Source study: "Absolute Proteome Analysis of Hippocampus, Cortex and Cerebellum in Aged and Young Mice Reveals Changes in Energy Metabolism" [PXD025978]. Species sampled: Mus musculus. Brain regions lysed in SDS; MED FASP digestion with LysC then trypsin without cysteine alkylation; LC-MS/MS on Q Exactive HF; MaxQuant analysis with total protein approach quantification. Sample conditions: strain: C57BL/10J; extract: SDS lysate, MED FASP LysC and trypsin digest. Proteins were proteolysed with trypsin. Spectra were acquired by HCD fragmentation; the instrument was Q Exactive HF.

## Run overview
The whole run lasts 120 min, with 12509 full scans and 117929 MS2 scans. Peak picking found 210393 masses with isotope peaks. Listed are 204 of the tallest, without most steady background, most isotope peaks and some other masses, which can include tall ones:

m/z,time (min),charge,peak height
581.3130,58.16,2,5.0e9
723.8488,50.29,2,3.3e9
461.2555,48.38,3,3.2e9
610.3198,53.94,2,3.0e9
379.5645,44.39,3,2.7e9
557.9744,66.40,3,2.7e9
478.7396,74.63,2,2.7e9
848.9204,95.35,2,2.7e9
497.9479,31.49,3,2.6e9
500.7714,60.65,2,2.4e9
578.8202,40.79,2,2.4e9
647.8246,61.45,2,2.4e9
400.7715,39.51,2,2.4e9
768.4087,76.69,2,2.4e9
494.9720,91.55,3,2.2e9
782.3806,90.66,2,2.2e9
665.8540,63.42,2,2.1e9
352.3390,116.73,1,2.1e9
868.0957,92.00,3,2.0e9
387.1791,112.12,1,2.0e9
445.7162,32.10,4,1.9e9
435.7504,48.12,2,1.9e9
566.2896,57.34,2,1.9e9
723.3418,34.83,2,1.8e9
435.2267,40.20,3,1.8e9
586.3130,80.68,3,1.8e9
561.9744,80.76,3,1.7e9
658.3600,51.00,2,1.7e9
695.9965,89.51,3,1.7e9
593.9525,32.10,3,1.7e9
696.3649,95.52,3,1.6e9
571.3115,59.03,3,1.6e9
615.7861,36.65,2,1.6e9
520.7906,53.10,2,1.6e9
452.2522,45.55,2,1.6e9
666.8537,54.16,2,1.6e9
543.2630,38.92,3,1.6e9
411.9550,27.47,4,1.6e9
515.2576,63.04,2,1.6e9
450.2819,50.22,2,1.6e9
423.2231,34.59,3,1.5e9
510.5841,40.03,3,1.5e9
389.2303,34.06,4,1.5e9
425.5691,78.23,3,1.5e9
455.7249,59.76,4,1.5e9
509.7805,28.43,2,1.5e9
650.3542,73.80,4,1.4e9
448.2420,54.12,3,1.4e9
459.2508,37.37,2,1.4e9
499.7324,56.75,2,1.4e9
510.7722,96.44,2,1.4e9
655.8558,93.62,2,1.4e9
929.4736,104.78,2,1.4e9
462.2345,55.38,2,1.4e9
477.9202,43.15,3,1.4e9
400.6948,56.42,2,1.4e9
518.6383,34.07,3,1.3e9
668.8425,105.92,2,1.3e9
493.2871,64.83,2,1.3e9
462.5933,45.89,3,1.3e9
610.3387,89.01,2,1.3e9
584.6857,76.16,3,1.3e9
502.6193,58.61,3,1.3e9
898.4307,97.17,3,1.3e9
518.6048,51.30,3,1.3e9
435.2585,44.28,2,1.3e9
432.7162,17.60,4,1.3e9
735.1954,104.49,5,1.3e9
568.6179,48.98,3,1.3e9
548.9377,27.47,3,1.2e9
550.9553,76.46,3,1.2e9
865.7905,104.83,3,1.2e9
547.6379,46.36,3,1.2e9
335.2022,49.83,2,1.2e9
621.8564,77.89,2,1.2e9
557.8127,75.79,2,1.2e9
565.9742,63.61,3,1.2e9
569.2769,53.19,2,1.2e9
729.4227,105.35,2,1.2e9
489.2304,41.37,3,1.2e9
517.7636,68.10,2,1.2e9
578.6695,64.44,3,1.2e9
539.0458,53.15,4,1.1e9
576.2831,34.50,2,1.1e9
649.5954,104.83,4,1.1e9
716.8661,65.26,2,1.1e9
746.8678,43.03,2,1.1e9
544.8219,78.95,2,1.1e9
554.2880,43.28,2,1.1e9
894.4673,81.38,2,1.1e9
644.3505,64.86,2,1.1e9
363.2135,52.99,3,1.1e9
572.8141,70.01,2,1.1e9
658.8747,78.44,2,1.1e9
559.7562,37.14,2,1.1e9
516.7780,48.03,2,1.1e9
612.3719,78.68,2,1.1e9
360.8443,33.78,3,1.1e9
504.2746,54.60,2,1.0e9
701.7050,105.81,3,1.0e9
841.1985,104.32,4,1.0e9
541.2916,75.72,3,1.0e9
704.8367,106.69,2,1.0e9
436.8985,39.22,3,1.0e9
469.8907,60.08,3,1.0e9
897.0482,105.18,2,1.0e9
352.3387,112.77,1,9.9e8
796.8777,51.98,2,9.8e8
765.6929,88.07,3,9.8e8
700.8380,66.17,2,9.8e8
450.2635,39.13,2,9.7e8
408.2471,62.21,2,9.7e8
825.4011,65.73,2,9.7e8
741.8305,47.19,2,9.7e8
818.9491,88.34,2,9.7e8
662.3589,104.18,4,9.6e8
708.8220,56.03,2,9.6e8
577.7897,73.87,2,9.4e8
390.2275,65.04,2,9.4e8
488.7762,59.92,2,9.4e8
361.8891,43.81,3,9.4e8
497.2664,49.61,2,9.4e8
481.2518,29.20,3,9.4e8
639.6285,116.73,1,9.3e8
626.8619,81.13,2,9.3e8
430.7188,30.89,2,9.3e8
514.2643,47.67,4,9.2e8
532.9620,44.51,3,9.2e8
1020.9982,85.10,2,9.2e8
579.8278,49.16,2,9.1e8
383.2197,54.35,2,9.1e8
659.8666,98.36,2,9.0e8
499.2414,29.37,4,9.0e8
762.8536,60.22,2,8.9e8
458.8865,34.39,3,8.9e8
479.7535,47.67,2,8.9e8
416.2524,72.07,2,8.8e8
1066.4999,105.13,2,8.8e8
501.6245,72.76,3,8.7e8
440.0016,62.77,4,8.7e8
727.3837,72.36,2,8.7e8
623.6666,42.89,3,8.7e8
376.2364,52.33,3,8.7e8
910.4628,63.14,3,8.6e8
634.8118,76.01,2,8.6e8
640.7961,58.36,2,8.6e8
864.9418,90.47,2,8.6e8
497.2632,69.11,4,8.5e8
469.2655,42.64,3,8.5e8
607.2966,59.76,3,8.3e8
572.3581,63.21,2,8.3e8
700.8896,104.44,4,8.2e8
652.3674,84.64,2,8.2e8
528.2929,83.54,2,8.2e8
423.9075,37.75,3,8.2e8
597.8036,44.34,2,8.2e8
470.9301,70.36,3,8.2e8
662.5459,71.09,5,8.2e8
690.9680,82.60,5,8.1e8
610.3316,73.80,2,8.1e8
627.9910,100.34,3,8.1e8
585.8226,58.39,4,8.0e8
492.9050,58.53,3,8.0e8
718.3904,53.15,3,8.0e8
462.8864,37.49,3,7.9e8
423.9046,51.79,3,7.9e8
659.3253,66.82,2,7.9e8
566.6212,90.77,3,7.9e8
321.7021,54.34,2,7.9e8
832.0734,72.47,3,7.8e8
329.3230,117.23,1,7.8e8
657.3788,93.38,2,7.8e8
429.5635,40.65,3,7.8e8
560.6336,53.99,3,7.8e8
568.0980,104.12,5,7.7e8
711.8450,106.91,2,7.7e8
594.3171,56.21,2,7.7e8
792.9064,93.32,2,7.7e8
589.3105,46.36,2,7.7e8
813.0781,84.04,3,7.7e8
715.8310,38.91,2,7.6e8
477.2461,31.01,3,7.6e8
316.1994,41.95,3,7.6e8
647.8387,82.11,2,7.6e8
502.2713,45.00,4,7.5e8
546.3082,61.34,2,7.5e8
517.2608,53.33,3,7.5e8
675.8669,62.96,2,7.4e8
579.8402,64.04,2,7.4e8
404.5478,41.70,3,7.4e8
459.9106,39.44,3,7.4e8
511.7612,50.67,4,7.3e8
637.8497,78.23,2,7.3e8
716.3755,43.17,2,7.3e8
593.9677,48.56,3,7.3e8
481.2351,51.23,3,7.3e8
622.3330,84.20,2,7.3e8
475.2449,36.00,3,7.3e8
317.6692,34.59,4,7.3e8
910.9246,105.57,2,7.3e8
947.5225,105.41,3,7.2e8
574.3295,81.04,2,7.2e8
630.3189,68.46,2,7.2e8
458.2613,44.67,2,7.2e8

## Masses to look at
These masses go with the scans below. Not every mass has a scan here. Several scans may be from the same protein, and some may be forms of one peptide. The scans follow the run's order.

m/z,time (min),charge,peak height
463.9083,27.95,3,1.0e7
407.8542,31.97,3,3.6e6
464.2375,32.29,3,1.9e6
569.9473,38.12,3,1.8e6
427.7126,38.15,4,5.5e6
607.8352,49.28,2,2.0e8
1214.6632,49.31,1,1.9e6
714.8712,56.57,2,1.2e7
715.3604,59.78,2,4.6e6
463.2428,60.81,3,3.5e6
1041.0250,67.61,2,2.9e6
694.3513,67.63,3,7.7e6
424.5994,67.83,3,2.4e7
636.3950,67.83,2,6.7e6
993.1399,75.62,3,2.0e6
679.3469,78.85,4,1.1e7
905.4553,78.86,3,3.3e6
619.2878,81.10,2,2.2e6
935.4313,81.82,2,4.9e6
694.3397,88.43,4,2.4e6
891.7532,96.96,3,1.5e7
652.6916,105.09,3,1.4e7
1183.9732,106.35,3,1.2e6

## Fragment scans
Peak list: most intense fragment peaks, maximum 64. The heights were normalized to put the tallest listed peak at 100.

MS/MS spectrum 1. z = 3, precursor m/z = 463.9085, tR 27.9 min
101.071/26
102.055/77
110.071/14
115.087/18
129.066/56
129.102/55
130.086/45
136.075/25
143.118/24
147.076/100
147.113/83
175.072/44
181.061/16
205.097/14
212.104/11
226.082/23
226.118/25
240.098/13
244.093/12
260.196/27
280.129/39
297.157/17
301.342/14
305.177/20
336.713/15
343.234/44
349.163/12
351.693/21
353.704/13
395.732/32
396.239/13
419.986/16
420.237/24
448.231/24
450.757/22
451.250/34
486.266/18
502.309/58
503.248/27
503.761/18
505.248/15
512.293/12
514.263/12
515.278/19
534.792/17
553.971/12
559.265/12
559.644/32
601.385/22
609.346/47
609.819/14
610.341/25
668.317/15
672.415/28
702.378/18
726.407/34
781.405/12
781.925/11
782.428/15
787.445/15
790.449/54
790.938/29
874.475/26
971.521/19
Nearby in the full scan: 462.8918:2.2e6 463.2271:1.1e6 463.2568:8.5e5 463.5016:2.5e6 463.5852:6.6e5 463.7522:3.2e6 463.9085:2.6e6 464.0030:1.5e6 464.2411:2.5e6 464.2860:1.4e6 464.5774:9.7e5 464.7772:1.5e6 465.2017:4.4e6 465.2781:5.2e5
Possible peptides: {"ENVEQPNHVPVK": 0.90}
From: Inactive phospholipase C-like protein 2 (Plcl2, Q8K394)
Labelled peaks:
101.071/26 = immonium Q
102.055/77 = a1
110.071/14 = immonium H
115.087/18 = unassigned
129.066/56 = unassigned
129.102/55 = y1-H2O
130.086/45 = y1-NH3
136.075/25 = unassigned
143.118/24 = unassigned
147.076/100 = unassigned
147.113/83 = y1
175.072/44 = unassigned
181.061/16 = unassigned
205.097/14 = unassigned
212.104/11 = unassigned
226.082/23 = b2-H2O
226.118/25 = unassigned
240.098/13 = unassigned
244.093/12 = b2
260.196/27 = unassigned
280.129/39 = unassigned
297.157/17 = unassigned
301.342/14 = unassigned
305.177/20 = unassigned
336.713/15 = unassigned
343.234/44 = y3
349.163/12 = int. PNH
351.693/21 = unassigned
353.704/13 = unassigned
395.732/32 = y7²⁺
396.239/13 = unassigned
419.986/16 = unassigned
420.237/24 = unassigned
448.231/24 = int. PNHV
450.757/22 = unassigned
451.250/34 = y8-NH3²⁺
486.266/18 = unassigned
502.309/58 = unassigned
503.248/27 = unassigned
503.761/18 = unassigned
505.248/15 = unassigned
512.293/12 = unassigned
514.263/12 = unassigned
515.278/19 = y9-H2O²⁺
534.792/17 = unassigned
553.971/12 = unassigned
559.265/12 = unassigned
559.644/32 = unassigned
601.385/22 = unassigned
609.346/47 = unassigned
609.819/14 = unassigned
610.341/25 = unassigned
668.317/15 = unassigned
672.415/28 = unassigned
702.378/18 = unassigned
726.407/34 = unassigned
781.405/12 = unassigned
781.925/11 = unassigned
782.428/15 = unassigned
787.445/15 = unassigned
790.449/54 = unassigned
790.938/29 = unassigned
874.475/26 = unassigned
971.521/19 = unassigned
Another precursor seems to contribute: SSPQIRNPPSDAVQRAK/4 at m/z 463.50, with b2 175.072, y4 502.309, y6 672.415, y7 787.445, y8 874.475, y9 971.521

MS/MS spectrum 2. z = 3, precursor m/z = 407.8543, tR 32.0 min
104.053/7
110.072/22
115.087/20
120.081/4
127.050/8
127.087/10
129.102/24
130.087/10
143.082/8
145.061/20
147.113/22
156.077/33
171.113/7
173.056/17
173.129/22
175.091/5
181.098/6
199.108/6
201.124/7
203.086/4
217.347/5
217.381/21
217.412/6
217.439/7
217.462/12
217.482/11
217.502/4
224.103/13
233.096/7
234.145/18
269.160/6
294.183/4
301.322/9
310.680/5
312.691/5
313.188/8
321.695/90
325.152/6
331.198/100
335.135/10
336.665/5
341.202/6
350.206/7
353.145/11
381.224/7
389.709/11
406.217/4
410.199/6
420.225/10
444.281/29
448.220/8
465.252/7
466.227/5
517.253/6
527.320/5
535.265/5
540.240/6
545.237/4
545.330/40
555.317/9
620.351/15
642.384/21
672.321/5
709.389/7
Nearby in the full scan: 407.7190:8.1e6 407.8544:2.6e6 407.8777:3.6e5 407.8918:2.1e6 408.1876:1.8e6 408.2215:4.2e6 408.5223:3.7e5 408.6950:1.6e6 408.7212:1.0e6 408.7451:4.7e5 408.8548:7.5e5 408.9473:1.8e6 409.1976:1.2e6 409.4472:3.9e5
Possible peptides: {"AAMEFHEHLH": 0.98}
From: Inactive phospholipase C-like protein 2 (Plcl2, Q8K394)
Labelled peaks:
104.053/7 = immonium M
110.072/22 = immonium H
115.087/20 = a2
120.081/4 = immonium F
127.050/8 = unassigned
127.087/10 = unassigned
129.102/24 = unassigned
130.087/10 = unassigned
143.082/8 = b2
145.061/20 = unassigned
147.113/22 = unassigned
156.077/33 = y1
171.113/7 = unassigned
173.056/17 = unassigned
173.129/22 = unassigned
175.091/5 = unassigned
181.098/6 = unassigned
199.108/6 = unassigned
201.124/7 = unassigned
203.086/4 = unassigned
217.347/5 = unassigned
217.381/21 = unassigned
217.412/6 = unassigned
217.439/7 = unassigned
217.462/12 = unassigned
217.482/11 = unassigned
217.502/4 = unassigned
224.103/13 = unassigned
233.096/7 = unassigned
234.145/18 = unassigned
269.160/6 = y2
294.183/4 = unassigned
301.322/9 = unassigned
310.680/5 = unassigned
312.691/5 = unassigned
313.188/8 = unassigned
321.695/90 = unassigned
325.152/6 = unassigned
331.198/100 = unassigned
335.135/10 = unassigned
336.665/5 = y5²⁺
341.202/6 = unassigned
350.206/7 = unassigned
353.145/11 = unassigned
381.224/7 = unassigned
389.709/11 = unassigned
406.217/4 = y3
410.199/6 = y6²⁺
420.225/10 = unassigned
444.281/29 = unassigned
448.220/8 = unassigned
465.252/7 = unassigned
466.227/5 = unassigned
517.253/6 = y4-H2O
527.320/5 = unassigned
535.265/5 = y4
540.240/6 = y8²⁺
545.237/4 = unassigned
545.330/40 = unassigned
555.317/9 = unassigned
620.351/15 = unassigned
642.384/21 = unassigned
672.321/5 = y5
709.389/7 = unassigned

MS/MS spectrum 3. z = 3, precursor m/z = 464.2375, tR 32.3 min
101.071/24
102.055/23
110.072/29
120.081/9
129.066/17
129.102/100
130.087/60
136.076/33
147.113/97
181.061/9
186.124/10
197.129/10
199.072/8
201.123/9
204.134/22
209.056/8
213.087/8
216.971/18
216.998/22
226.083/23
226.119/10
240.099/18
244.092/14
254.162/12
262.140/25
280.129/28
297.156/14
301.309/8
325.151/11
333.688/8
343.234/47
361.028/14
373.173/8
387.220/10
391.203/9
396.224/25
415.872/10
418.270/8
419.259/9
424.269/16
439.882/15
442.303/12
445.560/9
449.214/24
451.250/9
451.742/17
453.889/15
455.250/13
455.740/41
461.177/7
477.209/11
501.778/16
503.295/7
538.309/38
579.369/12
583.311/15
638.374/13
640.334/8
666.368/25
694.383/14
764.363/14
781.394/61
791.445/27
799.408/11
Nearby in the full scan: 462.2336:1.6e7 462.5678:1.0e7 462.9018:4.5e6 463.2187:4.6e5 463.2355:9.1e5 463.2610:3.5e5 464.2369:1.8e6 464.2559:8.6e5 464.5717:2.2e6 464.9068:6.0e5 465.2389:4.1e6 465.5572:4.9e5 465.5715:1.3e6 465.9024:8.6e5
Relative to scan 1, this peptide measures about 0.99 Da heavier. Recurring here: scan 1's b2, y1 and y3. Shifted by that mass, divided by the ion's charge: scan 1's y7²⁺ to 396.224.
Possible peptides: {"ENVEQPN[Deamidated]HVPVK": 0.99}
From: Inactive phospholipase C-like protein 2 (Plcl2, Q8K394)
Labelled peaks:
101.071/24 = immonium Q
102.055/23 = a1
110.072/29 = immonium H
120.081/9 = unassigned
129.066/17 = unassigned
129.102/100 = y1-H2O
130.087/60 = y1-NH3
136.076/33 = unassigned
147.113/97 = y1
181.061/9 = unassigned
186.124/10 = unassigned
197.129/10 = unassigned
199.072/8 = unassigned
201.123/9 = unassigned
204.134/22 = unassigned
209.056/8 = unassigned
213.087/8 = unassigned
216.971/18 = unassigned
216.998/22 = unassigned
226.083/23 = b2-H2O
226.119/10 = unassigned
240.099/18 = unassigned
244.092/14 = b2
254.162/12 = unassigned
262.140/25 = unassigned
280.129/28 = unassigned
297.156/14 = unassigned
301.309/8 = unassigned
325.151/11 = b3-H2O
333.688/8 = unassigned
343.234/47 = y3
361.028/14 = unassigned
373.173/8 = unassigned
387.220/10 = unassigned
391.203/9 = unassigned
396.224/25 = y7²⁺
415.872/10 = unassigned
418.270/8 = unassigned
419.259/9 = unassigned
424.269/16 = unassigned
439.882/15 = unassigned
442.303/12 = y4
445.560/9 = unassigned
449.214/24 = int. PN[Deamidated]HV
451.250/9 = unassigned
451.742/17 = y8-NH3²⁺
453.889/15 = unassigned
455.250/13 = unassigned
455.740/41 = unassigned
461.177/7 = unassigned
477.209/11 = unassigned
501.778/16 = unassigned
503.295/7 = unassigned
538.309/38 = unassigned
579.369/12 = y5
583.311/15 = unassigned
638.374/13 = unassigned
640.334/8 = unassigned
666.368/25 = unassigned
694.383/14 = y6
764.363/14 = unassigned
781.394/61 = unassigned
791.445/27 = y7
799.408/11 = unassigned

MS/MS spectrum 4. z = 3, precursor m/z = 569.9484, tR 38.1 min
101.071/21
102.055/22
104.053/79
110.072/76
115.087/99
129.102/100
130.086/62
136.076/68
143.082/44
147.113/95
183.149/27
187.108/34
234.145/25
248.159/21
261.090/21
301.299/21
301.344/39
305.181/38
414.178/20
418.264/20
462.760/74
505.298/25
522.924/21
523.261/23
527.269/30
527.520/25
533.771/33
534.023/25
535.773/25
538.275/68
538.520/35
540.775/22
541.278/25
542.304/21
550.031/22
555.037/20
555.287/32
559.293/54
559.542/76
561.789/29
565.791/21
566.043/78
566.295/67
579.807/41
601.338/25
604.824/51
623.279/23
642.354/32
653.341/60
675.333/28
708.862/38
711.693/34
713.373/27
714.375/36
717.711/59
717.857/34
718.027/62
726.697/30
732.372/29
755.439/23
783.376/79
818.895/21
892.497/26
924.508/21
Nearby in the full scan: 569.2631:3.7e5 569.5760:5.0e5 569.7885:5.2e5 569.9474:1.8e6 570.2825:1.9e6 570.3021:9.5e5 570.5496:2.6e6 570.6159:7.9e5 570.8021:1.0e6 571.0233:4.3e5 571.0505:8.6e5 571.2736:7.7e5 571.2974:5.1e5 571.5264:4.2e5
Compared with scan 2, this peptide measures about 486.28 Da heavier. Shared peaks include scan 2's b2. Moved by the same mass, divided by the ion's charge: that scan's y1 to 642.354 (y6 here), y2 to 755.439 (y7 here), y3 to 892.497 (y8 here), y5²⁺ to 579.807 (y10²⁺ here), y6²⁺ to 653.341 (y11²⁺ here).
Possible peptides: {"AAMEFHEHLHSIGTK": 0.99}
From: Inactive phospholipase C-like protein 2 (Plcl2, Q8K394)
Labelled peaks:
101.071/21 = unassigned
102.055/22 = immonium E
104.053/79 = immonium M
110.072/76 = immonium H
115.087/99 = a2
129.102/100 = y1-H2O
130.086/62 = y1-NH3
136.076/68 = unassigned
143.082/44 = b2
147.113/95 = y1
183.149/27 = unassigned
187.108/34 = unassigned
234.145/25 = unassigned
248.159/21 = y2
261.090/21 = unassigned
301.299/21 = unassigned
301.344/39 = unassigned
305.181/38 = y3
414.178/20 = int. EFH
418.264/20 = y4
462.760/74 = unassigned
505.298/25 = y5
522.924/21 = unassigned
523.261/23 = unassigned
527.269/30 = unassigned
527.520/25 = unassigned
533.771/33 = unassigned
534.023/25 = unassigned
535.773/25 = unassigned
538.275/68 = unassigned
538.520/35 = unassigned
540.775/22 = unassigned
541.278/25 = unassigned
542.304/21 = unassigned
550.031/22 = unassigned
555.037/20 = unassigned
555.287/32 = unassigned
559.293/54 = unassigned
559.542/76 = unassigned
561.789/29 = unassigned
565.791/21 = unassigned
566.043/78 = unassigned
566.295/67 = unassigned
579.807/41 = y10²⁺
601.338/25 = unassigned
604.824/51 = unassigned
623.279/23 = unassigned
642.354/32 = y6
653.341/60 = y11²⁺
675.333/28 = unassigned
708.862/38 = unassigned
711.693/34 = unassigned
713.373/27 = unassigned
714.375/36 = unassigned
717.711/59 = unassigned
717.857/34 = y12²⁺
718.027/62 = unassigned
726.697/30 = unassigned
732.372/29 = unassigned
755.439/23 = y7
783.376/79 = y13²⁺
818.895/21 = y14²⁺
892.497/26 = y8
924.508/21 = unassigned

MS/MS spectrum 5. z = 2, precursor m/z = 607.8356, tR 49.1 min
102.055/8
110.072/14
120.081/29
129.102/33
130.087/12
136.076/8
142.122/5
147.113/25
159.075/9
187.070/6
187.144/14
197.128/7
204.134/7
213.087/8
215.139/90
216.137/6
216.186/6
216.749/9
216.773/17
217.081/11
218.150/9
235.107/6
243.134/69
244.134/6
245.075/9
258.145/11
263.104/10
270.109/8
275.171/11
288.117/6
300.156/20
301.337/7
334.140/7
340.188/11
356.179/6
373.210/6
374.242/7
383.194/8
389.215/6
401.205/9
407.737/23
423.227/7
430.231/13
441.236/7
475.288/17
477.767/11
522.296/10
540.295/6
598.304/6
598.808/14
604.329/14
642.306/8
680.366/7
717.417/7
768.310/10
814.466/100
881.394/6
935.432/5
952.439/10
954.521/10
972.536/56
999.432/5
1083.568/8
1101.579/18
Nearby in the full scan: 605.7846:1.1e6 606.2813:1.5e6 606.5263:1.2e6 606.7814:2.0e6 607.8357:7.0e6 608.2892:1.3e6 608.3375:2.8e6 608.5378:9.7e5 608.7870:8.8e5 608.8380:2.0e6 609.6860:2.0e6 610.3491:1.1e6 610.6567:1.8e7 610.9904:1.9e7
Possible peptides: {"IEGTPLETVQK": 0.99}
From: NADH dehydrogenase [ubiquinone] 1 beta subcomplex subunit 3 (Ndufb3, Q9CQZ6)
Labelled peaks:
102.055/8 = immonium E
110.072/14 = unassigned
120.081/29 = unassigned
129.102/33 = y1-H2O
130.087/12 = y1-NH3
136.076/8 = unassigned
142.122/5 = unassigned
147.113/25 = y1
159.075/9 = int. GT
187.070/6 = int. EG
187.144/14 = unassigned
197.128/7 = unassigned
204.134/7 = unassigned
213.087/8 = unassigned
215.139/90 = a2
216.137/6 = unassigned
216.186/6 = unassigned
216.749/9 = unassigned
216.773/17 = unassigned
217.081/11 = unassigned
218.150/9 = unassigned
235.107/6 = unassigned
243.134/69 = b2
244.134/6 = unassigned
245.075/9 = unassigned
258.145/11 = y2-NH3
263.104/10 = unassigned
270.109/8 = int. EGT-H2O
275.171/11 = y2
288.117/6 = int. EGT
300.156/20 = b3
301.337/7 = unassigned
334.140/7 = unassigned
340.188/11 = int. PLE
356.179/6 = unassigned
373.210/6 = a4
374.242/7 = y3
383.194/8 = b4-H2O
389.215/6 = unassigned
401.205/9 = b4
407.737/23 = y7²⁺
423.227/7 = unassigned
430.231/13 = unassigned
441.236/7 = int. TPLE
475.288/17 = y4
477.767/11 = y9-H2O²⁺
522.296/10 = unassigned
540.295/6 = unassigned
598.304/6 = unassigned
598.808/14 = unassigned
604.329/14 = y5
642.306/8 = unassigned
680.366/7 = unassigned
717.417/7 = y6
768.310/10 = unassigned
814.466/100 = y7
881.394/6 = unassigned
935.432/5 = unassigned
952.439/10 = unassigned
954.521/10 = y9-H2O
972.536/56 = y9
999.432/5 = unassigned
1083.568/8 = y10-H2O
1101.579/18 = y10

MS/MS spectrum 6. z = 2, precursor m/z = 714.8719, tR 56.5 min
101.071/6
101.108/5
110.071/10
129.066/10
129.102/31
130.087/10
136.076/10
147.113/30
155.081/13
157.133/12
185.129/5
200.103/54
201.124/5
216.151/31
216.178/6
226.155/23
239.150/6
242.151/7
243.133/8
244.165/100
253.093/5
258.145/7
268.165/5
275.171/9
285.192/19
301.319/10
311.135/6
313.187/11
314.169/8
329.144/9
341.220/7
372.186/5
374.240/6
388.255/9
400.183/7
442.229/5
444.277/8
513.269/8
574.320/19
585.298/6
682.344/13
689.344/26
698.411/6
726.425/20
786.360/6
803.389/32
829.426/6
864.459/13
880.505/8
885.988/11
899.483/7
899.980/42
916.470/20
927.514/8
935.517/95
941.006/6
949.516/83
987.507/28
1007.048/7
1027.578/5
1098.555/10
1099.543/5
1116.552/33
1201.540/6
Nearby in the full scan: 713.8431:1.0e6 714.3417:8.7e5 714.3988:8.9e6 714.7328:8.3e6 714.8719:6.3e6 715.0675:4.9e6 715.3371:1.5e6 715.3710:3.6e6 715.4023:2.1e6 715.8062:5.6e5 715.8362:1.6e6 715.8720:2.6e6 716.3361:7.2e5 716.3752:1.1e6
Possible peptides: {"GAAIEALNDGELQK": 0.99}
From: Hsc70-interacting protein (St13, Q99L47)
Labelled peaks:
101.071/6 = a2
101.108/5 = immonium K
110.071/10 = unassigned
129.066/10 = b2
129.102/31 = y1-H2O
130.087/10 = y1-NH3
136.076/10 = unassigned
147.113/30 = y1
155.081/13 = unassigned
157.133/12 = unassigned
185.129/5 = unassigned
200.103/54 = b3
201.124/5 = unassigned
216.151/31 = unassigned
216.178/6 = unassigned
226.155/23 = unassigned
239.150/6 = unassigned
242.151/7 = unassigned
243.133/8 = unassigned
244.165/100 = unassigned
253.093/5 = unassigned
258.145/7 = y2-NH3
268.165/5 = unassigned
275.171/9 = y2
285.192/19 = a4
301.319/10 = unassigned
311.135/6 = unassigned
313.187/11 = b4
314.169/8 = int. AIE
329.144/9 = unassigned
341.220/7 = unassigned
372.186/5 = unassigned
374.240/6 = unassigned
388.255/9 = y3
400.183/7 = int. LNDG
442.229/5 = b5
444.277/8 = unassigned
513.269/8 = b6
574.320/19 = y5
585.298/6 = unassigned
682.344/13 = unassigned
689.344/26 = y6
698.411/6 = unassigned
726.425/20 = unassigned
786.360/6 = y7-NH3
803.389/32 = y7
829.426/6 = unassigned
864.459/13 = unassigned
880.505/8 = unassigned
885.988/11 = unassigned
899.483/7 = unassigned
899.980/42 = unassigned
916.470/20 = y8
927.514/8 = unassigned
935.517/95 = unassigned
941.006/6 = unassigned
949.516/83 = unassigned
987.507/28 = y9
1007.048/7 = unassigned
1027.578/5 = unassigned
1098.555/10 = unassigned
1099.543/5 = unassigned
1116.552/33 = y10
1201.540/6 = unassigned

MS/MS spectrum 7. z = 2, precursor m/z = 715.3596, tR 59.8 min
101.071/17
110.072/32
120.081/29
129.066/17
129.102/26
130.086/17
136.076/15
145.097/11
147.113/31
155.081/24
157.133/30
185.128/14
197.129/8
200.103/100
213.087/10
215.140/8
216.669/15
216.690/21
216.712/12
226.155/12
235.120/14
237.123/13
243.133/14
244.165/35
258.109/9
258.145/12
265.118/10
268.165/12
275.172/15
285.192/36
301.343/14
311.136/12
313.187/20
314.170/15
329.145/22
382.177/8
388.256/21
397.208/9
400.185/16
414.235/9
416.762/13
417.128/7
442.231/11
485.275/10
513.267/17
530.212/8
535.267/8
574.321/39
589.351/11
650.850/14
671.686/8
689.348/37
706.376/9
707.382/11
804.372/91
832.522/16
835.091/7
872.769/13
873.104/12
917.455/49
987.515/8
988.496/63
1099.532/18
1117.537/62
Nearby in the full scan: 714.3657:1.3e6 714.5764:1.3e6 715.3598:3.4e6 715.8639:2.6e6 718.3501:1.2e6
Compared with scan 6, this peptide measures about 0.98 Da heavier. Recurring here: that scan's b4, b5, b6, y1, y2, y3, y5 and y6. Moved by the same mass: scan 6's y7 to 804.372, y8 to 917.455, y9 to 988.496, y10 to 1117.537.
Possible peptides: {"GAAIEALN[Deamidated]DGELQK": 0.99}
From: Hsc70-interacting protein (St13, Q99L47)
Labelled peaks:
101.071/17 = a2
110.072/32 = unassigned
120.081/29 = unassigned
129.066/17 = b2
129.102/26 = y1-H2O
130.086/17 = y1-NH3
136.076/15 = unassigned
145.097/11 = unassigned
147.113/31 = y1
155.081/24 = unassigned
157.133/30 = int. AI-CO
185.128/14 = int. AI
197.129/8 = unassigned
200.103/100 = b3
213.087/10 = unassigned
215.140/8 = int. IE-CO
216.669/15 = unassigned
216.690/21 = unassigned
216.712/12 = unassigned
226.155/12 = unassigned
235.120/14 = unassigned
237.123/13 = unassigned
243.133/14 = int. IE
244.165/35 = unassigned
258.109/9 = unassigned
258.145/12 = y2-NH3
265.118/10 = unassigned
268.165/12 = unassigned
275.172/15 = y2
285.192/36 = a4
301.343/14 = unassigned
311.136/12 = unassigned
313.187/20 = b4
314.170/15 = int. AIE
329.145/22 = unassigned
382.177/8 = unassigned
388.256/21 = y3
397.208/9 = unassigned
400.185/16 = unassigned
414.235/9 = a5
416.762/13 = unassigned
417.128/7 = int. N[Deamidated]DGE
442.231/11 = b5
485.275/10 = a6
513.267/17 = b6
530.212/8 = unassigned
535.267/8 = unassigned
574.321/39 = y5
589.351/11 = unassigned
650.850/14 = unassigned
671.686/8 = unassigned
689.348/37 = y6
706.376/9 = unassigned
707.382/11 = unassigned
804.372/91 = y7
832.522/16 = unassigned
835.091/7 = unassigned
872.769/13 = unassigned
873.104/12 = unassigned
917.455/49 = y8
987.515/8 = unassigned
988.496/63 = y9
1099.532/18 = y10-H2O
1117.537/62 = y10

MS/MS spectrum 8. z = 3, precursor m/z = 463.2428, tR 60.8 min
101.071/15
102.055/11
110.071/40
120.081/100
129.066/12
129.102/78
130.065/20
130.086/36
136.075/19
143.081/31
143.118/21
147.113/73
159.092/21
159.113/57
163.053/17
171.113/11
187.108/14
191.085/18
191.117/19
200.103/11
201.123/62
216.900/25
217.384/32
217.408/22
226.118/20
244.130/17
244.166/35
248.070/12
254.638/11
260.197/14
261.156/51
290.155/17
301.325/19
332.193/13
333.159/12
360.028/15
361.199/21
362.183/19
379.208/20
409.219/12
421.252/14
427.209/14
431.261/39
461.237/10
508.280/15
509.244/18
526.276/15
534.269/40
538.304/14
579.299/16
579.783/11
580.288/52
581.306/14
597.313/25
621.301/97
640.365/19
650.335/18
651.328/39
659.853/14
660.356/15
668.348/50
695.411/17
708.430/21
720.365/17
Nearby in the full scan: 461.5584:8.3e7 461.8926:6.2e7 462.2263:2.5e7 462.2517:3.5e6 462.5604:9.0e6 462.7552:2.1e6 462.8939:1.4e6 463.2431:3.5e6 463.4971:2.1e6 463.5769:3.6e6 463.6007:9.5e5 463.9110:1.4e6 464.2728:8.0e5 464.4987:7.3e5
Possible peptides: {"QIHFAAVSCGLNK": 0.99}
From: Inactive phospholipase C-like protein 2 (Plcl2, Q8K394)
Labelled peaks:
101.071/15 = a1
102.055/11 = unassigned
110.071/40 = immonium H
120.081/100 = immonium F
129.066/12 = unassigned
129.102/78 = y1-H2O
130.065/20 = unassigned
130.086/36 = y1-NH3
136.075/19 = unassigned
143.081/31 = int. AA
143.118/21 = int. AV-CO
147.113/73 = y1
159.092/21 = unassigned
159.113/57 = int. VS-CO
163.053/17 = unassigned
171.113/11 = int. AV
187.108/14 = int. VS
191.085/18 = unassigned
191.117/19 = unassigned
200.103/11 = unassigned
201.123/62 = unassigned
216.900/25 = unassigned
217.384/32 = unassigned
217.408/22 = unassigned
226.118/20 = unassigned
244.130/17 = y2-NH3
244.166/35 = unassigned
248.070/12 = int. SCG
254.638/11 = b4-H2O²⁺
260.197/14 = unassigned
261.156/51 = y2
290.155/17 = b5-H2O²⁺
301.325/19 = unassigned
332.193/13 = unassigned
333.159/12 = unassigned
360.028/15 = unassigned
361.199/21 = b3-H2O
362.183/19 = b3-NH3
379.208/20 = b3
409.219/12 = unassigned
421.252/14 = unassigned
427.209/14 = int. HFAA
431.261/39 = y4
461.237/10 = unassigned
508.280/15 = unassigned
509.244/18 = b4-NH3
526.276/15 = b4
534.269/40 = y5
538.304/14 = unassigned
579.299/16 = b5-H2O
579.783/11 = unassigned
580.288/52 = b5-NH3
581.306/14 = unassigned
597.313/25 = b5
621.301/97 = y6
640.365/19 = unassigned
650.335/18 = b6-H2O
651.328/39 = b6-NH3
659.853/14 = unassigned
660.356/15 = unassigned
668.348/50 = b6
695.411/17 = unassigned
708.430/21 = unassigned
720.365/17 = y7

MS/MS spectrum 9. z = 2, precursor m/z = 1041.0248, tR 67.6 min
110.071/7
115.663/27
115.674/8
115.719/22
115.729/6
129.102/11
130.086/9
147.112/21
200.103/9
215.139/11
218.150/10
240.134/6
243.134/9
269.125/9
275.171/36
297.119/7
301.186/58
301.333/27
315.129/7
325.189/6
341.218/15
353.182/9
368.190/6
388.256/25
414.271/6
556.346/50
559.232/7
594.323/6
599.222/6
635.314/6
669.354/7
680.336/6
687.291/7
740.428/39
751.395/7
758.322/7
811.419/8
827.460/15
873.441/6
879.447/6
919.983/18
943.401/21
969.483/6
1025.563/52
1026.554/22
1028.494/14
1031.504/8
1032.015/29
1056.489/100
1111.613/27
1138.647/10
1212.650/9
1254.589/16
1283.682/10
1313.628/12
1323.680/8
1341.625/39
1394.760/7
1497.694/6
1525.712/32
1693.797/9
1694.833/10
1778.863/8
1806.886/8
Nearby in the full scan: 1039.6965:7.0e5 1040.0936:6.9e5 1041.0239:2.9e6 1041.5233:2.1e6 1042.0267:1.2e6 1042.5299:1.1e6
Possible peptides: {"[Acetyl]-AECGRGAAGGALPTSPSPALGAK": 0.99}
From: Inactive phospholipase C-like protein 2 (Plcl2, Q8K394)
Labelled peaks:
110.071/7 = unassigned
115.663/27 = unassigned
115.674/8 = unassigned
115.719/22 = unassigned
115.729/6 = unassigned
129.102/11 = y1-H2O
130.086/9 = y1-NH3
147.112/21 = y1
200.103/9 = int. GAA
215.139/11 = unassigned
218.150/10 = y2
240.134/6 = unassigned
243.134/9 = unassigned
269.125/9 = unassigned
275.171/36 = y3
297.119/7 = unassigned
301.186/58 = unassigned
301.333/27 = unassigned
315.129/7 = unassigned
325.189/6 = unassigned
341.218/15 = unassigned
353.182/9 = int. PSPA
368.190/6 = unassigned
388.256/25 = y4
414.271/6 = unassigned
556.346/50 = y6
559.232/7 = b5
594.323/6 = unassigned
599.222/6 = b6-NH3
635.314/6 = unassigned
669.354/7 = unassigned
680.336/6 = unassigned
687.291/7 = b7
740.428/39 = y8
751.395/7 = unassigned
758.322/7 = b8
811.419/8 = unassigned
827.460/15 = y9
873.441/6 = unassigned
879.447/6 = unassigned
919.983/18 = y21²⁺
943.401/21 = b11
969.483/6 = unassigned
1025.563/52 = y11
1026.554/22 = unassigned
1028.494/14 = a12
1031.504/8 = unassigned
1032.015/29 = precursor-H2O²⁺
1056.489/100 = b12
1111.613/27 = unassigned
1138.647/10 = y12
1212.650/9 = unassigned
1254.589/16 = b14
1283.682/10 = unassigned
1313.628/12 = a15
1323.680/8 = unassigned
1341.625/39 = b15
1394.760/7 = y16
1497.694/6 = unassigned
1525.712/32 = b17
1693.797/9 = b19
1694.833/10 = unassigned
1778.863/8 = unassigned
1806.886/8 = b20

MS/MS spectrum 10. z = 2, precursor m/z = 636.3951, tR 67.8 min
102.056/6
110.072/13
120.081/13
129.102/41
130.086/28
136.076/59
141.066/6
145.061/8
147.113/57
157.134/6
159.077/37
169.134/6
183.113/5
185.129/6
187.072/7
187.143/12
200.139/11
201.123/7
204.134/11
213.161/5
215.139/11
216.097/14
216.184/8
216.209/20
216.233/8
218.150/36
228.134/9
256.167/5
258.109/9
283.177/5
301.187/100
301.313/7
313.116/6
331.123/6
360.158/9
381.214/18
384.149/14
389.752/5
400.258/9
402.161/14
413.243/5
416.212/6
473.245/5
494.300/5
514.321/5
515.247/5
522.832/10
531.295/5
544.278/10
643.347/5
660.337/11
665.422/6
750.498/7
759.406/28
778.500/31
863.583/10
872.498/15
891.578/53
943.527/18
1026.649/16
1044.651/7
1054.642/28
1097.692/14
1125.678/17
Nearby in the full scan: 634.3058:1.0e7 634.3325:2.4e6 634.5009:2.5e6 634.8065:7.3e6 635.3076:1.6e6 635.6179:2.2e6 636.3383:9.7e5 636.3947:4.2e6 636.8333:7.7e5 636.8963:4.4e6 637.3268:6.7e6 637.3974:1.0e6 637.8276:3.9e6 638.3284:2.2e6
Possible peptides: {"LNPRLAILYAK": 0.99}
From: Hsc70-interacting protein (St13, Q99L47)
Labelled peaks:
102.056/6 = unassigned
110.072/13 = unassigned
120.081/13 = unassigned
129.102/41 = y1-H2O
130.086/28 = y1-NH3
136.076/59 = immonium Y
141.066/6 = unassigned
145.061/8 = unassigned
147.113/57 = y1
157.134/6 = unassigned
159.077/37 = unassigned
169.134/6 = unassigned
183.113/5 = unassigned
185.129/6 = unassigned
187.072/7 = unassigned
187.143/12 = unassigned
200.139/11 = a2
201.123/7 = y2-NH3
204.134/11 = unassigned
213.161/5 = unassigned
215.139/11 = unassigned
216.097/14 = unassigned
216.184/8 = unassigned
216.209/20 = unassigned
216.233/8 = unassigned
218.150/36 = y2
228.134/9 = b2
256.167/5 = unassigned
258.109/9 = unassigned
283.177/5 = unassigned
301.187/100 = unassigned
301.313/7 = unassigned
313.116/6 = unassigned
331.123/6 = unassigned
360.158/9 = unassigned
381.214/18 = y3
384.149/14 = unassigned
389.752/5 = b7²⁺
400.258/9 = unassigned
402.161/14 = unassigned
413.243/5 = unassigned
416.212/6 = unassigned
473.245/5 = unassigned
494.300/5 = y4
514.321/5 = y9-NH3²⁺
515.247/5 = unassigned
522.832/10 = y9²⁺
531.295/5 = unassigned
544.278/10 = unassigned
643.347/5 = unassigned
660.337/11 = unassigned
665.422/6 = unassigned
750.498/7 = a7
759.406/28 = unassigned
778.500/31 = b7
863.583/10 = a8
872.498/15 = unassigned
891.578/53 = b8
943.527/18 = unassigned
1026.649/16 = a9
1044.651/7 = y9
1054.642/28 = b9
1097.692/14 = unassigned
1125.678/17 = b10

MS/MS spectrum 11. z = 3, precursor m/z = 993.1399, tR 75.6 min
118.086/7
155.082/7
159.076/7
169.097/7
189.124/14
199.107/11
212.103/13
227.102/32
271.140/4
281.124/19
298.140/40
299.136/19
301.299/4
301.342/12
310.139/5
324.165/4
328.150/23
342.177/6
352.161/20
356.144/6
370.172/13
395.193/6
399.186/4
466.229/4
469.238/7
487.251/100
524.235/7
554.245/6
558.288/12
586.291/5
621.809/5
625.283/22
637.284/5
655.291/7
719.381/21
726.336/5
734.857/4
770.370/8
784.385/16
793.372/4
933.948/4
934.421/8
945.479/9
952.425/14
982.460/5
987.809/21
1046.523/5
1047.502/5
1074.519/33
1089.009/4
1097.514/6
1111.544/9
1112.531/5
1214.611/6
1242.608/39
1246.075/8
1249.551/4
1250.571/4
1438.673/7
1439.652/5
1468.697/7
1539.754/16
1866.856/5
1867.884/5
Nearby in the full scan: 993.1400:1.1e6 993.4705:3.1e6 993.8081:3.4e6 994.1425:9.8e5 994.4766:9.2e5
Possible peptides: {"FQSRLSPEEPAPEAPETPETPEAPGGSAV": 0.99}
From: TSC22 domain family protein 3 (Tsc22d3, Q9Z2S7)
Labelled peaks:
118.086/7 = y1
155.082/7 = int. PG
159.076/7 = int. SA
169.097/7 = int. PA
189.124/14 = y2
199.107/11 = int. TP
212.103/13 = int. PGG
227.102/32 = int. PE
271.140/4 = unassigned
281.124/19 = unassigned
298.140/40 = int. EPA
299.136/19 = int. PGGS
301.299/4 = unassigned
301.342/12 = unassigned
310.139/5 = int. PET-H2O
324.165/4 = unassigned
328.150/23 = int. PET
342.177/6 = unassigned
352.161/20 = unassigned
356.144/6 = int. PEE
370.172/13 = int. PGGSA
395.193/6 = int. EPAP
399.186/4 = int. APET
466.229/4 = int. PAPEA
469.238/7 = y6-H2O
487.251/100 = y6
524.235/7 = int. PEEPA
554.245/6 = int. PETPE
558.288/12 = y7
586.291/5 = b10²⁺
621.809/5 = b11²⁺
625.283/22 = int. PEAPET
637.284/5 = unassigned
655.291/7 = int. PETPET
719.381/21 = b6
726.336/5 = b13-NH3²⁺
734.857/4 = b13²⁺
770.370/8 = b14²⁺
784.385/16 = y9
793.372/4 = unassigned
933.948/4 = b17²⁺
934.421/8 = unassigned
945.479/9 = b8
952.425/14 = unassigned
982.460/5 = b18²⁺
987.809/21 = unassigned
1046.523/5 = a9
1047.502/5 = unassigned
1074.519/33 = b9
1089.009/4 = b20-NH3²⁺
1097.514/6 = b20²⁺
1111.544/9 = unassigned
1112.531/5 = unassigned
1214.611/6 = a11
1242.608/39 = b11
1246.075/8 = b23²⁺
1249.551/4 = unassigned
1250.571/4 = unassigned
1438.673/7 = y15
1439.652/5 = unassigned
1468.697/7 = b13
1539.754/16 = b14
1866.856/5 = unassigned
1867.884/5 = unassigned

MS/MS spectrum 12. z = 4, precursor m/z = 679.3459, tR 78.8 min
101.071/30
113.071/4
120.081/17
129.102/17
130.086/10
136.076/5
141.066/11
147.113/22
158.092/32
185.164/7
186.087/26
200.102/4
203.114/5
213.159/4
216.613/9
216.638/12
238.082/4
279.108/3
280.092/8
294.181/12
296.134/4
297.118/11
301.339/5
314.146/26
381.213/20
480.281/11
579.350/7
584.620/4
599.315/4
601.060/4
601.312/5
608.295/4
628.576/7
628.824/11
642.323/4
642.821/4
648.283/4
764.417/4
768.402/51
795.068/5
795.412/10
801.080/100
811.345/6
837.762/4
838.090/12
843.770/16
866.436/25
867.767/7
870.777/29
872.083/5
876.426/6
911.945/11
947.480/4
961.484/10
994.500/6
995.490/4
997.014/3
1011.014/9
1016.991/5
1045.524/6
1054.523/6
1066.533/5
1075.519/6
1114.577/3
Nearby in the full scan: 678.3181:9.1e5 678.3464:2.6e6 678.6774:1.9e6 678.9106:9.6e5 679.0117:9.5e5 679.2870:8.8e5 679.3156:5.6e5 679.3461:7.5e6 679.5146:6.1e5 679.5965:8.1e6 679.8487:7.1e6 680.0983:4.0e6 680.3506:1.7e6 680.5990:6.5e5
Possible peptides: {"NAQPPIRDATDLRENMQNAVVSFK": 0.90}
From: Inactive phospholipase C-like protein 2 (Plcl2, Q8K394)
Labelled peaks:
101.071/30 = immonium Q
113.071/4 = unassigned
120.081/17 = immonium F
129.102/17 = y1-H2O
130.086/10 = y1-NH3
136.076/5 = unassigned
141.066/11 = unassigned
147.113/22 = y1
158.092/32 = a2
185.164/7 = unassigned
186.087/26 = b2
200.102/4 = int. AQ
203.114/5 = unassigned
213.159/4 = unassigned
216.613/9 = unassigned
216.638/12 = unassigned
238.082/4 = unassigned
279.108/3 = unassigned
280.092/8 = unassigned
294.181/12 = y2
296.134/4 = b3-H2O
297.118/11 = b3-NH3
301.339/5 = unassigned
314.146/26 = b3
381.213/20 = y3
480.281/11 = y4
579.350/7 = y5
584.620/4 = unassigned
599.315/4 = unassigned
601.060/4 = y21⁴⁺
601.312/5 = y21⁴⁺ iso1
608.295/4 = b16³⁺
628.576/7 = unassigned
628.824/11 = unassigned
642.323/4 = unassigned
642.821/4 = unassigned
648.283/4 = unassigned
764.417/4 = unassigned
768.402/51 = y13²⁺
795.068/5 = unassigned
795.412/10 = unassigned
801.080/100 = y21³⁺
811.345/6 = unassigned
837.762/4 = unassigned
838.090/12 = unassigned
843.770/16 = y22³⁺
866.436/25 = unassigned
867.767/7 = unassigned
870.777/29 = unassigned
872.083/5 = unassigned
876.426/6 = unassigned
911.945/11 = b16²⁺
947.480/4 = unassigned
961.484/10 = unassigned
994.500/6 = unassigned
995.490/4 = unassigned
997.014/3 = unassigned
1011.014/9 = unassigned
1016.991/5 = unassigned
1045.524/6 = unassigned
1054.523/6 = unassigned
1066.533/5 = unassigned
1075.519/6 = unassigned
1114.577/3 = unassigned

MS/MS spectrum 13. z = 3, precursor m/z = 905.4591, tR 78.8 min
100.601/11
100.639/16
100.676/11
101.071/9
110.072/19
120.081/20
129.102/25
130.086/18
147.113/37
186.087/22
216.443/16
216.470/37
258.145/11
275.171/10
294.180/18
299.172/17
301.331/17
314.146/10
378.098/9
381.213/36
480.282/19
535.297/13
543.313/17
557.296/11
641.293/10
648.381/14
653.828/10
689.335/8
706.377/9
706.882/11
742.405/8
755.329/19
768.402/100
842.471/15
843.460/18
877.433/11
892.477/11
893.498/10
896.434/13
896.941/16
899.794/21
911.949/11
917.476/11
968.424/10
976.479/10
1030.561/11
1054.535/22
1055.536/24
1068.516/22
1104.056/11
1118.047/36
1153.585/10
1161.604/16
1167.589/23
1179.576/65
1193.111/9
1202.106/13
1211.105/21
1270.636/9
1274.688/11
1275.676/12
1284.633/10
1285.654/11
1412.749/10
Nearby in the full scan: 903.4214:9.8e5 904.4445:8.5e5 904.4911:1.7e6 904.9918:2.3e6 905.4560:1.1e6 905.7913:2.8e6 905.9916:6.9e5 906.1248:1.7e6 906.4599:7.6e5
Same neutral mass as scan 12, at another charge and at about the same time. Shared peaks include scan 12's b2, b3, b16²⁺, y1, y2, y3, y4 and y13²⁺.
Possible peptides: {"NAQPPIRDATDLRENMQNAVVSFK": 0.90}
From: Inactive phospholipase C-like protein 2 (Plcl2, Q8K394)
Labelled peaks:
100.601/11 = unassigned
100.639/16 = unassigned
100.676/11 = unassigned
101.071/9 = immonium Q
110.072/19 = unassigned
120.081/20 = immonium F
129.102/25 = y1-H2O
130.086/18 = y1-NH3
147.113/37 = y1
186.087/22 = b2
216.443/16 = unassigned
216.470/37 = unassigned
258.145/11 = unassigned
275.171/10 = unassigned
294.180/18 = y2
299.172/17 = unassigned
301.331/17 = unassigned
314.146/10 = b3
378.098/9 = unassigned
381.213/36 = y3
480.282/19 = y4
535.297/13 = unassigned
543.313/17 = unassigned
557.296/11 = unassigned
641.293/10 = unassigned
648.381/14 = unassigned
653.828/10 = unassigned
689.335/8 = unassigned
706.377/9 = unassigned
706.882/11 = unassigned
742.405/8 = unassigned
755.329/19 = unassigned
768.402/100 = y13²⁺
842.471/15 = unassigned
843.460/18 = unassigned
877.433/11 = unassigned
892.477/11 = unassigned
893.498/10 = unassigned
896.434/13 = unassigned
896.941/16 = unassigned
899.794/21 = precursor-NH3³⁺
911.949/11 = b16²⁺
917.476/11 = unassigned
968.424/10 = unassigned
976.479/10 = unassigned
1030.561/11 = unassigned
1054.535/22 = unassigned
1055.536/24 = unassigned
1068.516/22 = b19²⁺
1104.056/11 = y19²⁺
1118.047/36 = b20²⁺
1153.585/10 = unassigned
1161.604/16 = unassigned
1167.589/23 = b21²⁺
1179.576/65 = b11
1193.111/9 = unassigned
1202.106/13 = b22-H2O²⁺
1211.105/21 = b22²⁺
1270.636/9 = unassigned
1274.688/11 = unassigned
1275.676/12 = unassigned
1284.633/10 = b23²⁺
1285.654/11 = unassigned
1412.749/10 = unassigned
Another precursor seems to contribute: ANIVHLMLSSPEQIQK/2 at m/z 904.49, with y2 275.171, b3 299.172, b5 535.297, b6 648.381, y6 742.405

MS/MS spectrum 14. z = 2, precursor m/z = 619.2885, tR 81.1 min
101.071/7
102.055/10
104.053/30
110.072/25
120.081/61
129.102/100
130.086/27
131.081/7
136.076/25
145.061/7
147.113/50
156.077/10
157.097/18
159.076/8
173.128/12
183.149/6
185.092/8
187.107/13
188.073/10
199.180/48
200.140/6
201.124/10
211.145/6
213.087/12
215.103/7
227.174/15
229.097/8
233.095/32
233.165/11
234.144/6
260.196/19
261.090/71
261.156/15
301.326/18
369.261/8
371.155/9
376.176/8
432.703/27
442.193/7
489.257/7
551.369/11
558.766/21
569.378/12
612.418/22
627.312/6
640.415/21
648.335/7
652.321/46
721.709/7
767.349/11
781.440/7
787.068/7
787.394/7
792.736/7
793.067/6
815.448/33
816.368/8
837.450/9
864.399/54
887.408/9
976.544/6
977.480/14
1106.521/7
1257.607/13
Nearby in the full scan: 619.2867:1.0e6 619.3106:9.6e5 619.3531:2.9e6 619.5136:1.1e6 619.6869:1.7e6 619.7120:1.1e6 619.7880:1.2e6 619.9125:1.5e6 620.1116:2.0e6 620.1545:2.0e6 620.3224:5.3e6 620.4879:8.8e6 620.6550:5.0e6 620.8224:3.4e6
Possible peptides: {"MELPDYRQW": 0.99}
From: NADH dehydrogenase [ubiquinone] 1 beta subcomplex subunit 3 (Ndufb3, Q9CQZ6)
Labelled peaks:
101.071/7 = immonium Q
102.055/10 = immonium E
104.053/30 = immonium M
110.072/25 = unassigned
120.081/61 = unassigned
129.102/100 = unassigned
130.086/27 = unassigned
131.081/7 = unassigned
136.076/25 = immonium Y
145.061/7 = unassigned
147.113/50 = unassigned
156.077/10 = unassigned
157.097/18 = unassigned
159.076/8 = unassigned
173.128/12 = unassigned
183.149/6 = unassigned
185.092/8 = unassigned
187.107/13 = unassigned
188.073/10 = unassigned
199.180/48 = unassigned
200.140/6 = unassigned
201.124/10 = unassigned
211.145/6 = unassigned
213.087/12 = unassigned
215.103/7 = unassigned
227.174/15 = unassigned
229.097/8 = unassigned
233.095/32 = a2
233.165/11 = unassigned
234.144/6 = unassigned
260.196/19 = unassigned
261.090/71 = b2
261.156/15 = unassigned
301.326/18 = unassigned
369.261/8 = unassigned
371.155/9 = unassigned
376.176/8 = unassigned
432.703/27 = y6²⁺
442.193/7 = unassigned
489.257/7 = y3
551.369/11 = unassigned
558.766/21 = unassigned
569.378/12 = unassigned
612.418/22 = unassigned
627.312/6 = unassigned
640.415/21 = unassigned
648.335/7 = unassigned
652.321/46 = y4
721.709/7 = unassigned
767.349/11 = y5
781.440/7 = unassigned
787.068/7 = unassigned
787.394/7 = unassigned
792.736/7 = unassigned
793.067/6 = unassigned
815.448/33 = unassigned
816.368/8 = unassigned
837.450/9 = unassigned
864.399/54 = y6
887.408/9 = b7-H2O
976.544/6 = unassigned
977.480/14 = y7
1106.521/7 = y8
1257.607/13 = unassigned

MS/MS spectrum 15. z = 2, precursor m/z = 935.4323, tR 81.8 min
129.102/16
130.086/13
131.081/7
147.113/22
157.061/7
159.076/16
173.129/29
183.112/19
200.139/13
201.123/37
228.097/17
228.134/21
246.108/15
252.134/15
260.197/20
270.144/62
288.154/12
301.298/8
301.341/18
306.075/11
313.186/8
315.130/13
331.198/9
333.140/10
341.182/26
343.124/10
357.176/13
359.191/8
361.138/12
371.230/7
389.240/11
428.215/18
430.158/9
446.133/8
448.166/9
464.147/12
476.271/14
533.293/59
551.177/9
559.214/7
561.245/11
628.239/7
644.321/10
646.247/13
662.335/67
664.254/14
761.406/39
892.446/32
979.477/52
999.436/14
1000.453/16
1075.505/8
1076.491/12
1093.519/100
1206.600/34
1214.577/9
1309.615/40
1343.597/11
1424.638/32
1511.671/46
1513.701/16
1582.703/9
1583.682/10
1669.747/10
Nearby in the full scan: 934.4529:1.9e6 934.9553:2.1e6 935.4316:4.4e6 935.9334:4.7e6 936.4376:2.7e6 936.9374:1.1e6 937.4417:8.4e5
Possible peptides: {"ISSASDCINSMVEGSELK": 0.99}
From: Inactive phospholipase C-like protein 2 (Plcl2, Q8K394)
Labelled peaks:
129.102/16 = y1-H2O
130.086/13 = y1-NH3
131.081/7 = int. SA-CO
147.113/22 = y1
157.061/7 = unassigned
159.076/16 = int. SA
173.129/29 = a2
183.112/19 = b2-H2O
200.139/13 = int. IN-CO
201.123/37 = b2
228.097/17 = int. SSA-H2O
228.134/21 = int. IN
246.108/15 = int. SSA
252.134/15 = unassigned
260.197/20 = y2
270.144/62 = b3-H2O
288.154/12 = b3
301.298/8 = unassigned
301.341/18 = unassigned
306.075/11 = int. SDC
313.186/8 = unassigned
315.130/13 = unassigned
331.198/9 = a4
333.140/10 = int. SSAS
341.182/26 = b4-H2O
343.124/10 = unassigned
357.176/13 = unassigned
359.191/8 = b4
361.138/12 = int. SASD
371.230/7 = y3-H2O
389.240/11 = y3
428.215/18 = b5-H2O
430.158/9 = unassigned
446.133/8 = unassigned
448.166/9 = unassigned
464.147/12 = unassigned
476.271/14 = y4
533.293/59 = y5
551.177/9 = unassigned
559.214/7 = unassigned
561.245/11 = b6
628.239/7 = unassigned
644.321/10 = y6-H2O
646.247/13 = b7-H2O
662.335/67 = y6
664.254/14 = b7
761.406/39 = y7
892.446/32 = y8
979.477/52 = y9
999.436/14 = unassigned
1000.453/16 = unassigned
1075.505/8 = y10-H2O
1076.491/12 = y10-NH3
1093.519/100 = y10
1206.600/34 = y11
1214.577/9 = unassigned
1309.615/40 = y12
1343.597/11 = unassigned
1424.638/32 = y13
1511.671/46 = y14
1513.701/16 = unassigned
1582.703/9 = y15
1583.682/10 = unassigned
1669.747/10 = y16

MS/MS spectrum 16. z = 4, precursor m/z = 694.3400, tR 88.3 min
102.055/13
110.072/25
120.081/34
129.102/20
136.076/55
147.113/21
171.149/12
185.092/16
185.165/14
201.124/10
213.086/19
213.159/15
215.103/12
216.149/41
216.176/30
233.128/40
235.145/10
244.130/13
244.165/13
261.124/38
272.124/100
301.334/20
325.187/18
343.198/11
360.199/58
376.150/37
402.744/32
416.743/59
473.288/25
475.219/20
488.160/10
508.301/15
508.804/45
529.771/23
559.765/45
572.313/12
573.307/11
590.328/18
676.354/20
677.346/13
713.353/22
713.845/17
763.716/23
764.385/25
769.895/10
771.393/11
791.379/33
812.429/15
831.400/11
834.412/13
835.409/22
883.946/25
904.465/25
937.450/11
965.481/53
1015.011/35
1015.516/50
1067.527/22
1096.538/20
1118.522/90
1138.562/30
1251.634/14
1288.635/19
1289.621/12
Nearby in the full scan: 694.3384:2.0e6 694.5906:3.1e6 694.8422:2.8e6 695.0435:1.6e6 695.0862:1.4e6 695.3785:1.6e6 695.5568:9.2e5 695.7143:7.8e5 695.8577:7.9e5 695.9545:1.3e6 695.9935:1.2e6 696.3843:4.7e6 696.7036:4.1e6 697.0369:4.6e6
Possible peptides: {"GDVVDPYVYVEIHGIPADCAEQRTK": 0.99}
From: Inactive phospholipase C-like protein 2 (Plcl2, Q8K394)
Labelled peaks:
102.055/13 = immonium E
110.072/25 = immonium H
120.081/34 = unassigned
129.102/20 = y1-H2O
136.076/55 = immonium Y
147.113/21 = y1
171.149/12 = unassigned
185.092/16 = unassigned
185.165/14 = unassigned
201.124/10 = unassigned
213.086/19 = unassigned
213.159/15 = unassigned
215.103/12 = unassigned
216.149/41 = unassigned
216.176/30 = unassigned
233.128/40 = unassigned
235.145/10 = unassigned
244.130/13 = a3
244.165/13 = unassigned
261.124/38 = unassigned
272.124/100 = b3
301.334/20 = unassigned
325.187/18 = unassigned
343.198/11 = unassigned
360.199/58 = unassigned
376.150/37 = int. DPY
402.744/32 = unassigned
416.743/59 = unassigned
473.288/25 = unassigned
475.219/20 = int. VDPY
488.160/10 = unassigned
508.301/15 = unassigned
508.804/45 = unassigned
529.771/23 = unassigned
559.765/45 = y10²⁺
572.313/12 = unassigned
573.307/11 = unassigned
590.328/18 = unassigned
676.354/20 = unassigned
677.346/13 = unassigned
713.353/22 = y13²⁺
713.845/17 = unassigned
763.716/23 = y20³⁺
764.385/25 = unassigned
769.895/10 = y14²⁺
771.393/11 = unassigned
791.379/33 = unassigned
812.429/15 = unassigned
831.400/11 = unassigned
834.412/13 = y15²⁺
835.409/22 = y7
883.946/25 = y16²⁺
904.465/25 = unassigned
937.450/11 = unassigned
965.481/53 = y17²⁺
1015.011/35 = y18²⁺
1015.516/50 = y18²⁺ iso1
1067.527/22 = unassigned
1096.538/20 = y19²⁺
1118.522/90 = y10
1138.562/30 = unassigned
1251.634/14 = unassigned
1288.635/19 = y12
1289.621/12 = unassigned
Another precursor seems to contribute: TLRHPNILAYIDGLETEK/3 at m/z 695.04, with b4 508.301, y6 676.354, y7 791.379, y8 904.465, y9 1067.527, y10 1138.562

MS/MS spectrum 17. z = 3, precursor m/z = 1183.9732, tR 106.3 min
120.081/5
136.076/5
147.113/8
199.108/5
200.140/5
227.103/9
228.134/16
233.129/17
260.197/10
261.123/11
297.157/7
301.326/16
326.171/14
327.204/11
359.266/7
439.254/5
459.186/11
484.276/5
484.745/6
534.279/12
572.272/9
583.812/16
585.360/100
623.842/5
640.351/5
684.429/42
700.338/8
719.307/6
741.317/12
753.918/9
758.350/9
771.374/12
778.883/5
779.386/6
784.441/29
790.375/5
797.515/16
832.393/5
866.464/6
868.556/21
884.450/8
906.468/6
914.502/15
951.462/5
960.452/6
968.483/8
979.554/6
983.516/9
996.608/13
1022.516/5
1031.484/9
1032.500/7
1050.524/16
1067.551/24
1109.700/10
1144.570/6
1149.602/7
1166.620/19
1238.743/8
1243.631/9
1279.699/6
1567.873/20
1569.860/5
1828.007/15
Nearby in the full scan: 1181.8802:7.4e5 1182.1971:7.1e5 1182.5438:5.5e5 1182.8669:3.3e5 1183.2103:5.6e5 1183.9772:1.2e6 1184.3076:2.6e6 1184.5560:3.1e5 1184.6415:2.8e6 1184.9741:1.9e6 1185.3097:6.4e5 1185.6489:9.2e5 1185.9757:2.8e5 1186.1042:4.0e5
Possible peptides: {"FLGPDNNPLVVLNLSEPYPTMELQAIVPEVLK": 0.99}
From: Inactive phospholipase C-like protein 2 (Plcl2, Q8K394)
Labelled peaks:
120.081/5 = immonium F
136.076/5 = immonium Y
147.113/8 = y1
199.108/5 = int. PT
200.140/5 = int. LN-CO
227.103/9 = int. EP
228.134/16 = int. LN
233.129/17 = int. PY-CO
260.197/10 = y2
261.123/11 = int. PY
297.157/7 = unassigned
301.326/16 = unassigned
326.171/14 = int. VPE
327.204/11 = int. VLN
359.266/7 = y3
439.254/5 = int. IVPE
459.186/11 = unassigned
484.276/5 = unassigned
484.745/6 = unassigned
534.279/12 = unassigned
572.272/9 = int. PTMEL
583.812/16 = unassigned
585.360/100 = y5
623.842/5 = unassigned
640.351/5 = unassigned
684.429/42 = y6
700.338/8 = int. PTMELQ
719.307/6 = int. PYPTME
741.317/12 = b7-NH3
753.918/9 = unassigned
758.350/9 = b7
771.374/12 = unassigned
778.883/5 = unassigned
779.386/6 = unassigned
784.441/29 = y14²⁺
790.375/5 = unassigned
797.515/16 = y7
832.393/5 = unassigned
866.464/6 = unassigned
868.556/21 = y8
884.450/8 = unassigned
906.468/6 = unassigned
914.502/15 = y16²⁺
951.462/5 = b9-NH3
960.452/6 = unassigned
968.483/8 = b9
979.554/6 = unassigned
983.516/9 = unassigned
996.608/13 = y9
1022.516/5 = unassigned
1031.484/9 = unassigned
1032.500/7 = unassigned
1050.524/16 = b10-NH3
1067.551/24 = b10
1109.700/10 = y10
1144.570/6 = unassigned
1149.602/7 = b11-NH3
1166.620/19 = b11
1238.743/8 = y11
1243.631/9 = unassigned
1279.699/6 = b12
1567.873/20 = y14
1569.860/5 = unassigned
1828.007/15 = y16

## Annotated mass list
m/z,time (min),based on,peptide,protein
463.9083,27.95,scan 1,ENVEQPNHVPVK,Plcl2
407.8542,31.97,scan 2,AAMEFHEHLH,Plcl2
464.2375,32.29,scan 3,ENVEQPN[Deamidated]HVPVK,Plcl2
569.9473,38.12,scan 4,AAMEFHEHLHSIGTK,Plcl2
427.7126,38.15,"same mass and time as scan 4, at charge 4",AAMEFHEHLHSIGTK,Plcl2
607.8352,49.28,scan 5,IEGTPLETVQK,Ndufb3
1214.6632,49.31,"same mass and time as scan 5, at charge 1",IEGTPLETVQK,Ndufb3
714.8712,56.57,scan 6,GAAIEALNDGELQK,St13
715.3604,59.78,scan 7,GAAIEALN[Deamidated]DGELQK,St13
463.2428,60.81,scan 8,QIHFAAVSCGLNK,Plcl2
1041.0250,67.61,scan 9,[Acetyl]-AECGRGAAGGALPTSPSPALGAK,Plcl2
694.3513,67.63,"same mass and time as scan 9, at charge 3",[Acetyl]-AECGRGAAGGALPTSPSPALGAK,Plcl2
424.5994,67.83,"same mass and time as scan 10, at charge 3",LNPRLAILYAK,St13
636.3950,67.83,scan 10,LNPRLAILYAK,St13
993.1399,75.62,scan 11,FQSRLSPEEPAPEAPETPETPEAPGGSAV,Tsc22d3
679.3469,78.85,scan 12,NAQPPIRDATDLRENMQNAVVSFK,Plcl2
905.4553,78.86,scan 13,NAQPPIRDATDLRENMQNAVVSFK,Plcl2
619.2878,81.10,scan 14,MELPDYRQW,Ndufb3
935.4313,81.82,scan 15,ISSASDCINSMVEGSELK,Plcl2
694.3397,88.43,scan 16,GDVVDPYVYVEIHGIPADCAEQRTK,Plcl2
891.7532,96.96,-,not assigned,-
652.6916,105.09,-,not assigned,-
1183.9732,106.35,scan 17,FLGPDNNPLVVLNLSEPYPTMELQAIVPEVLK,Plcl2

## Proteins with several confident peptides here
- Scans 1, 2, 3, 4, 8, 9, 12, 13, 15, 16 and 17: 9 peptides of Inactive phospholipase C-like protein 2 (Plcl2, Q8K394). These scans cover residues 2-24, 134-151, 600-611, 777-801, 923-946, 968-999, 1032-1046 and 1088-1100 of its 1128 residues.
- Scans 5 and 14: 2 peptides of NADH dehydrogenase [ubiquinone] 1 beta subcomplex subunit 3 (Ndufb3, Q9CQZ6). These scans cover residues 20-28 and 30-40 of its 104 residues.
- Scans 6, 7 and 10: 2 peptides of Hsc70-interacting protein (St13, Q99L47). These scans cover residues 118-131 and 142-152 of its 371 residues.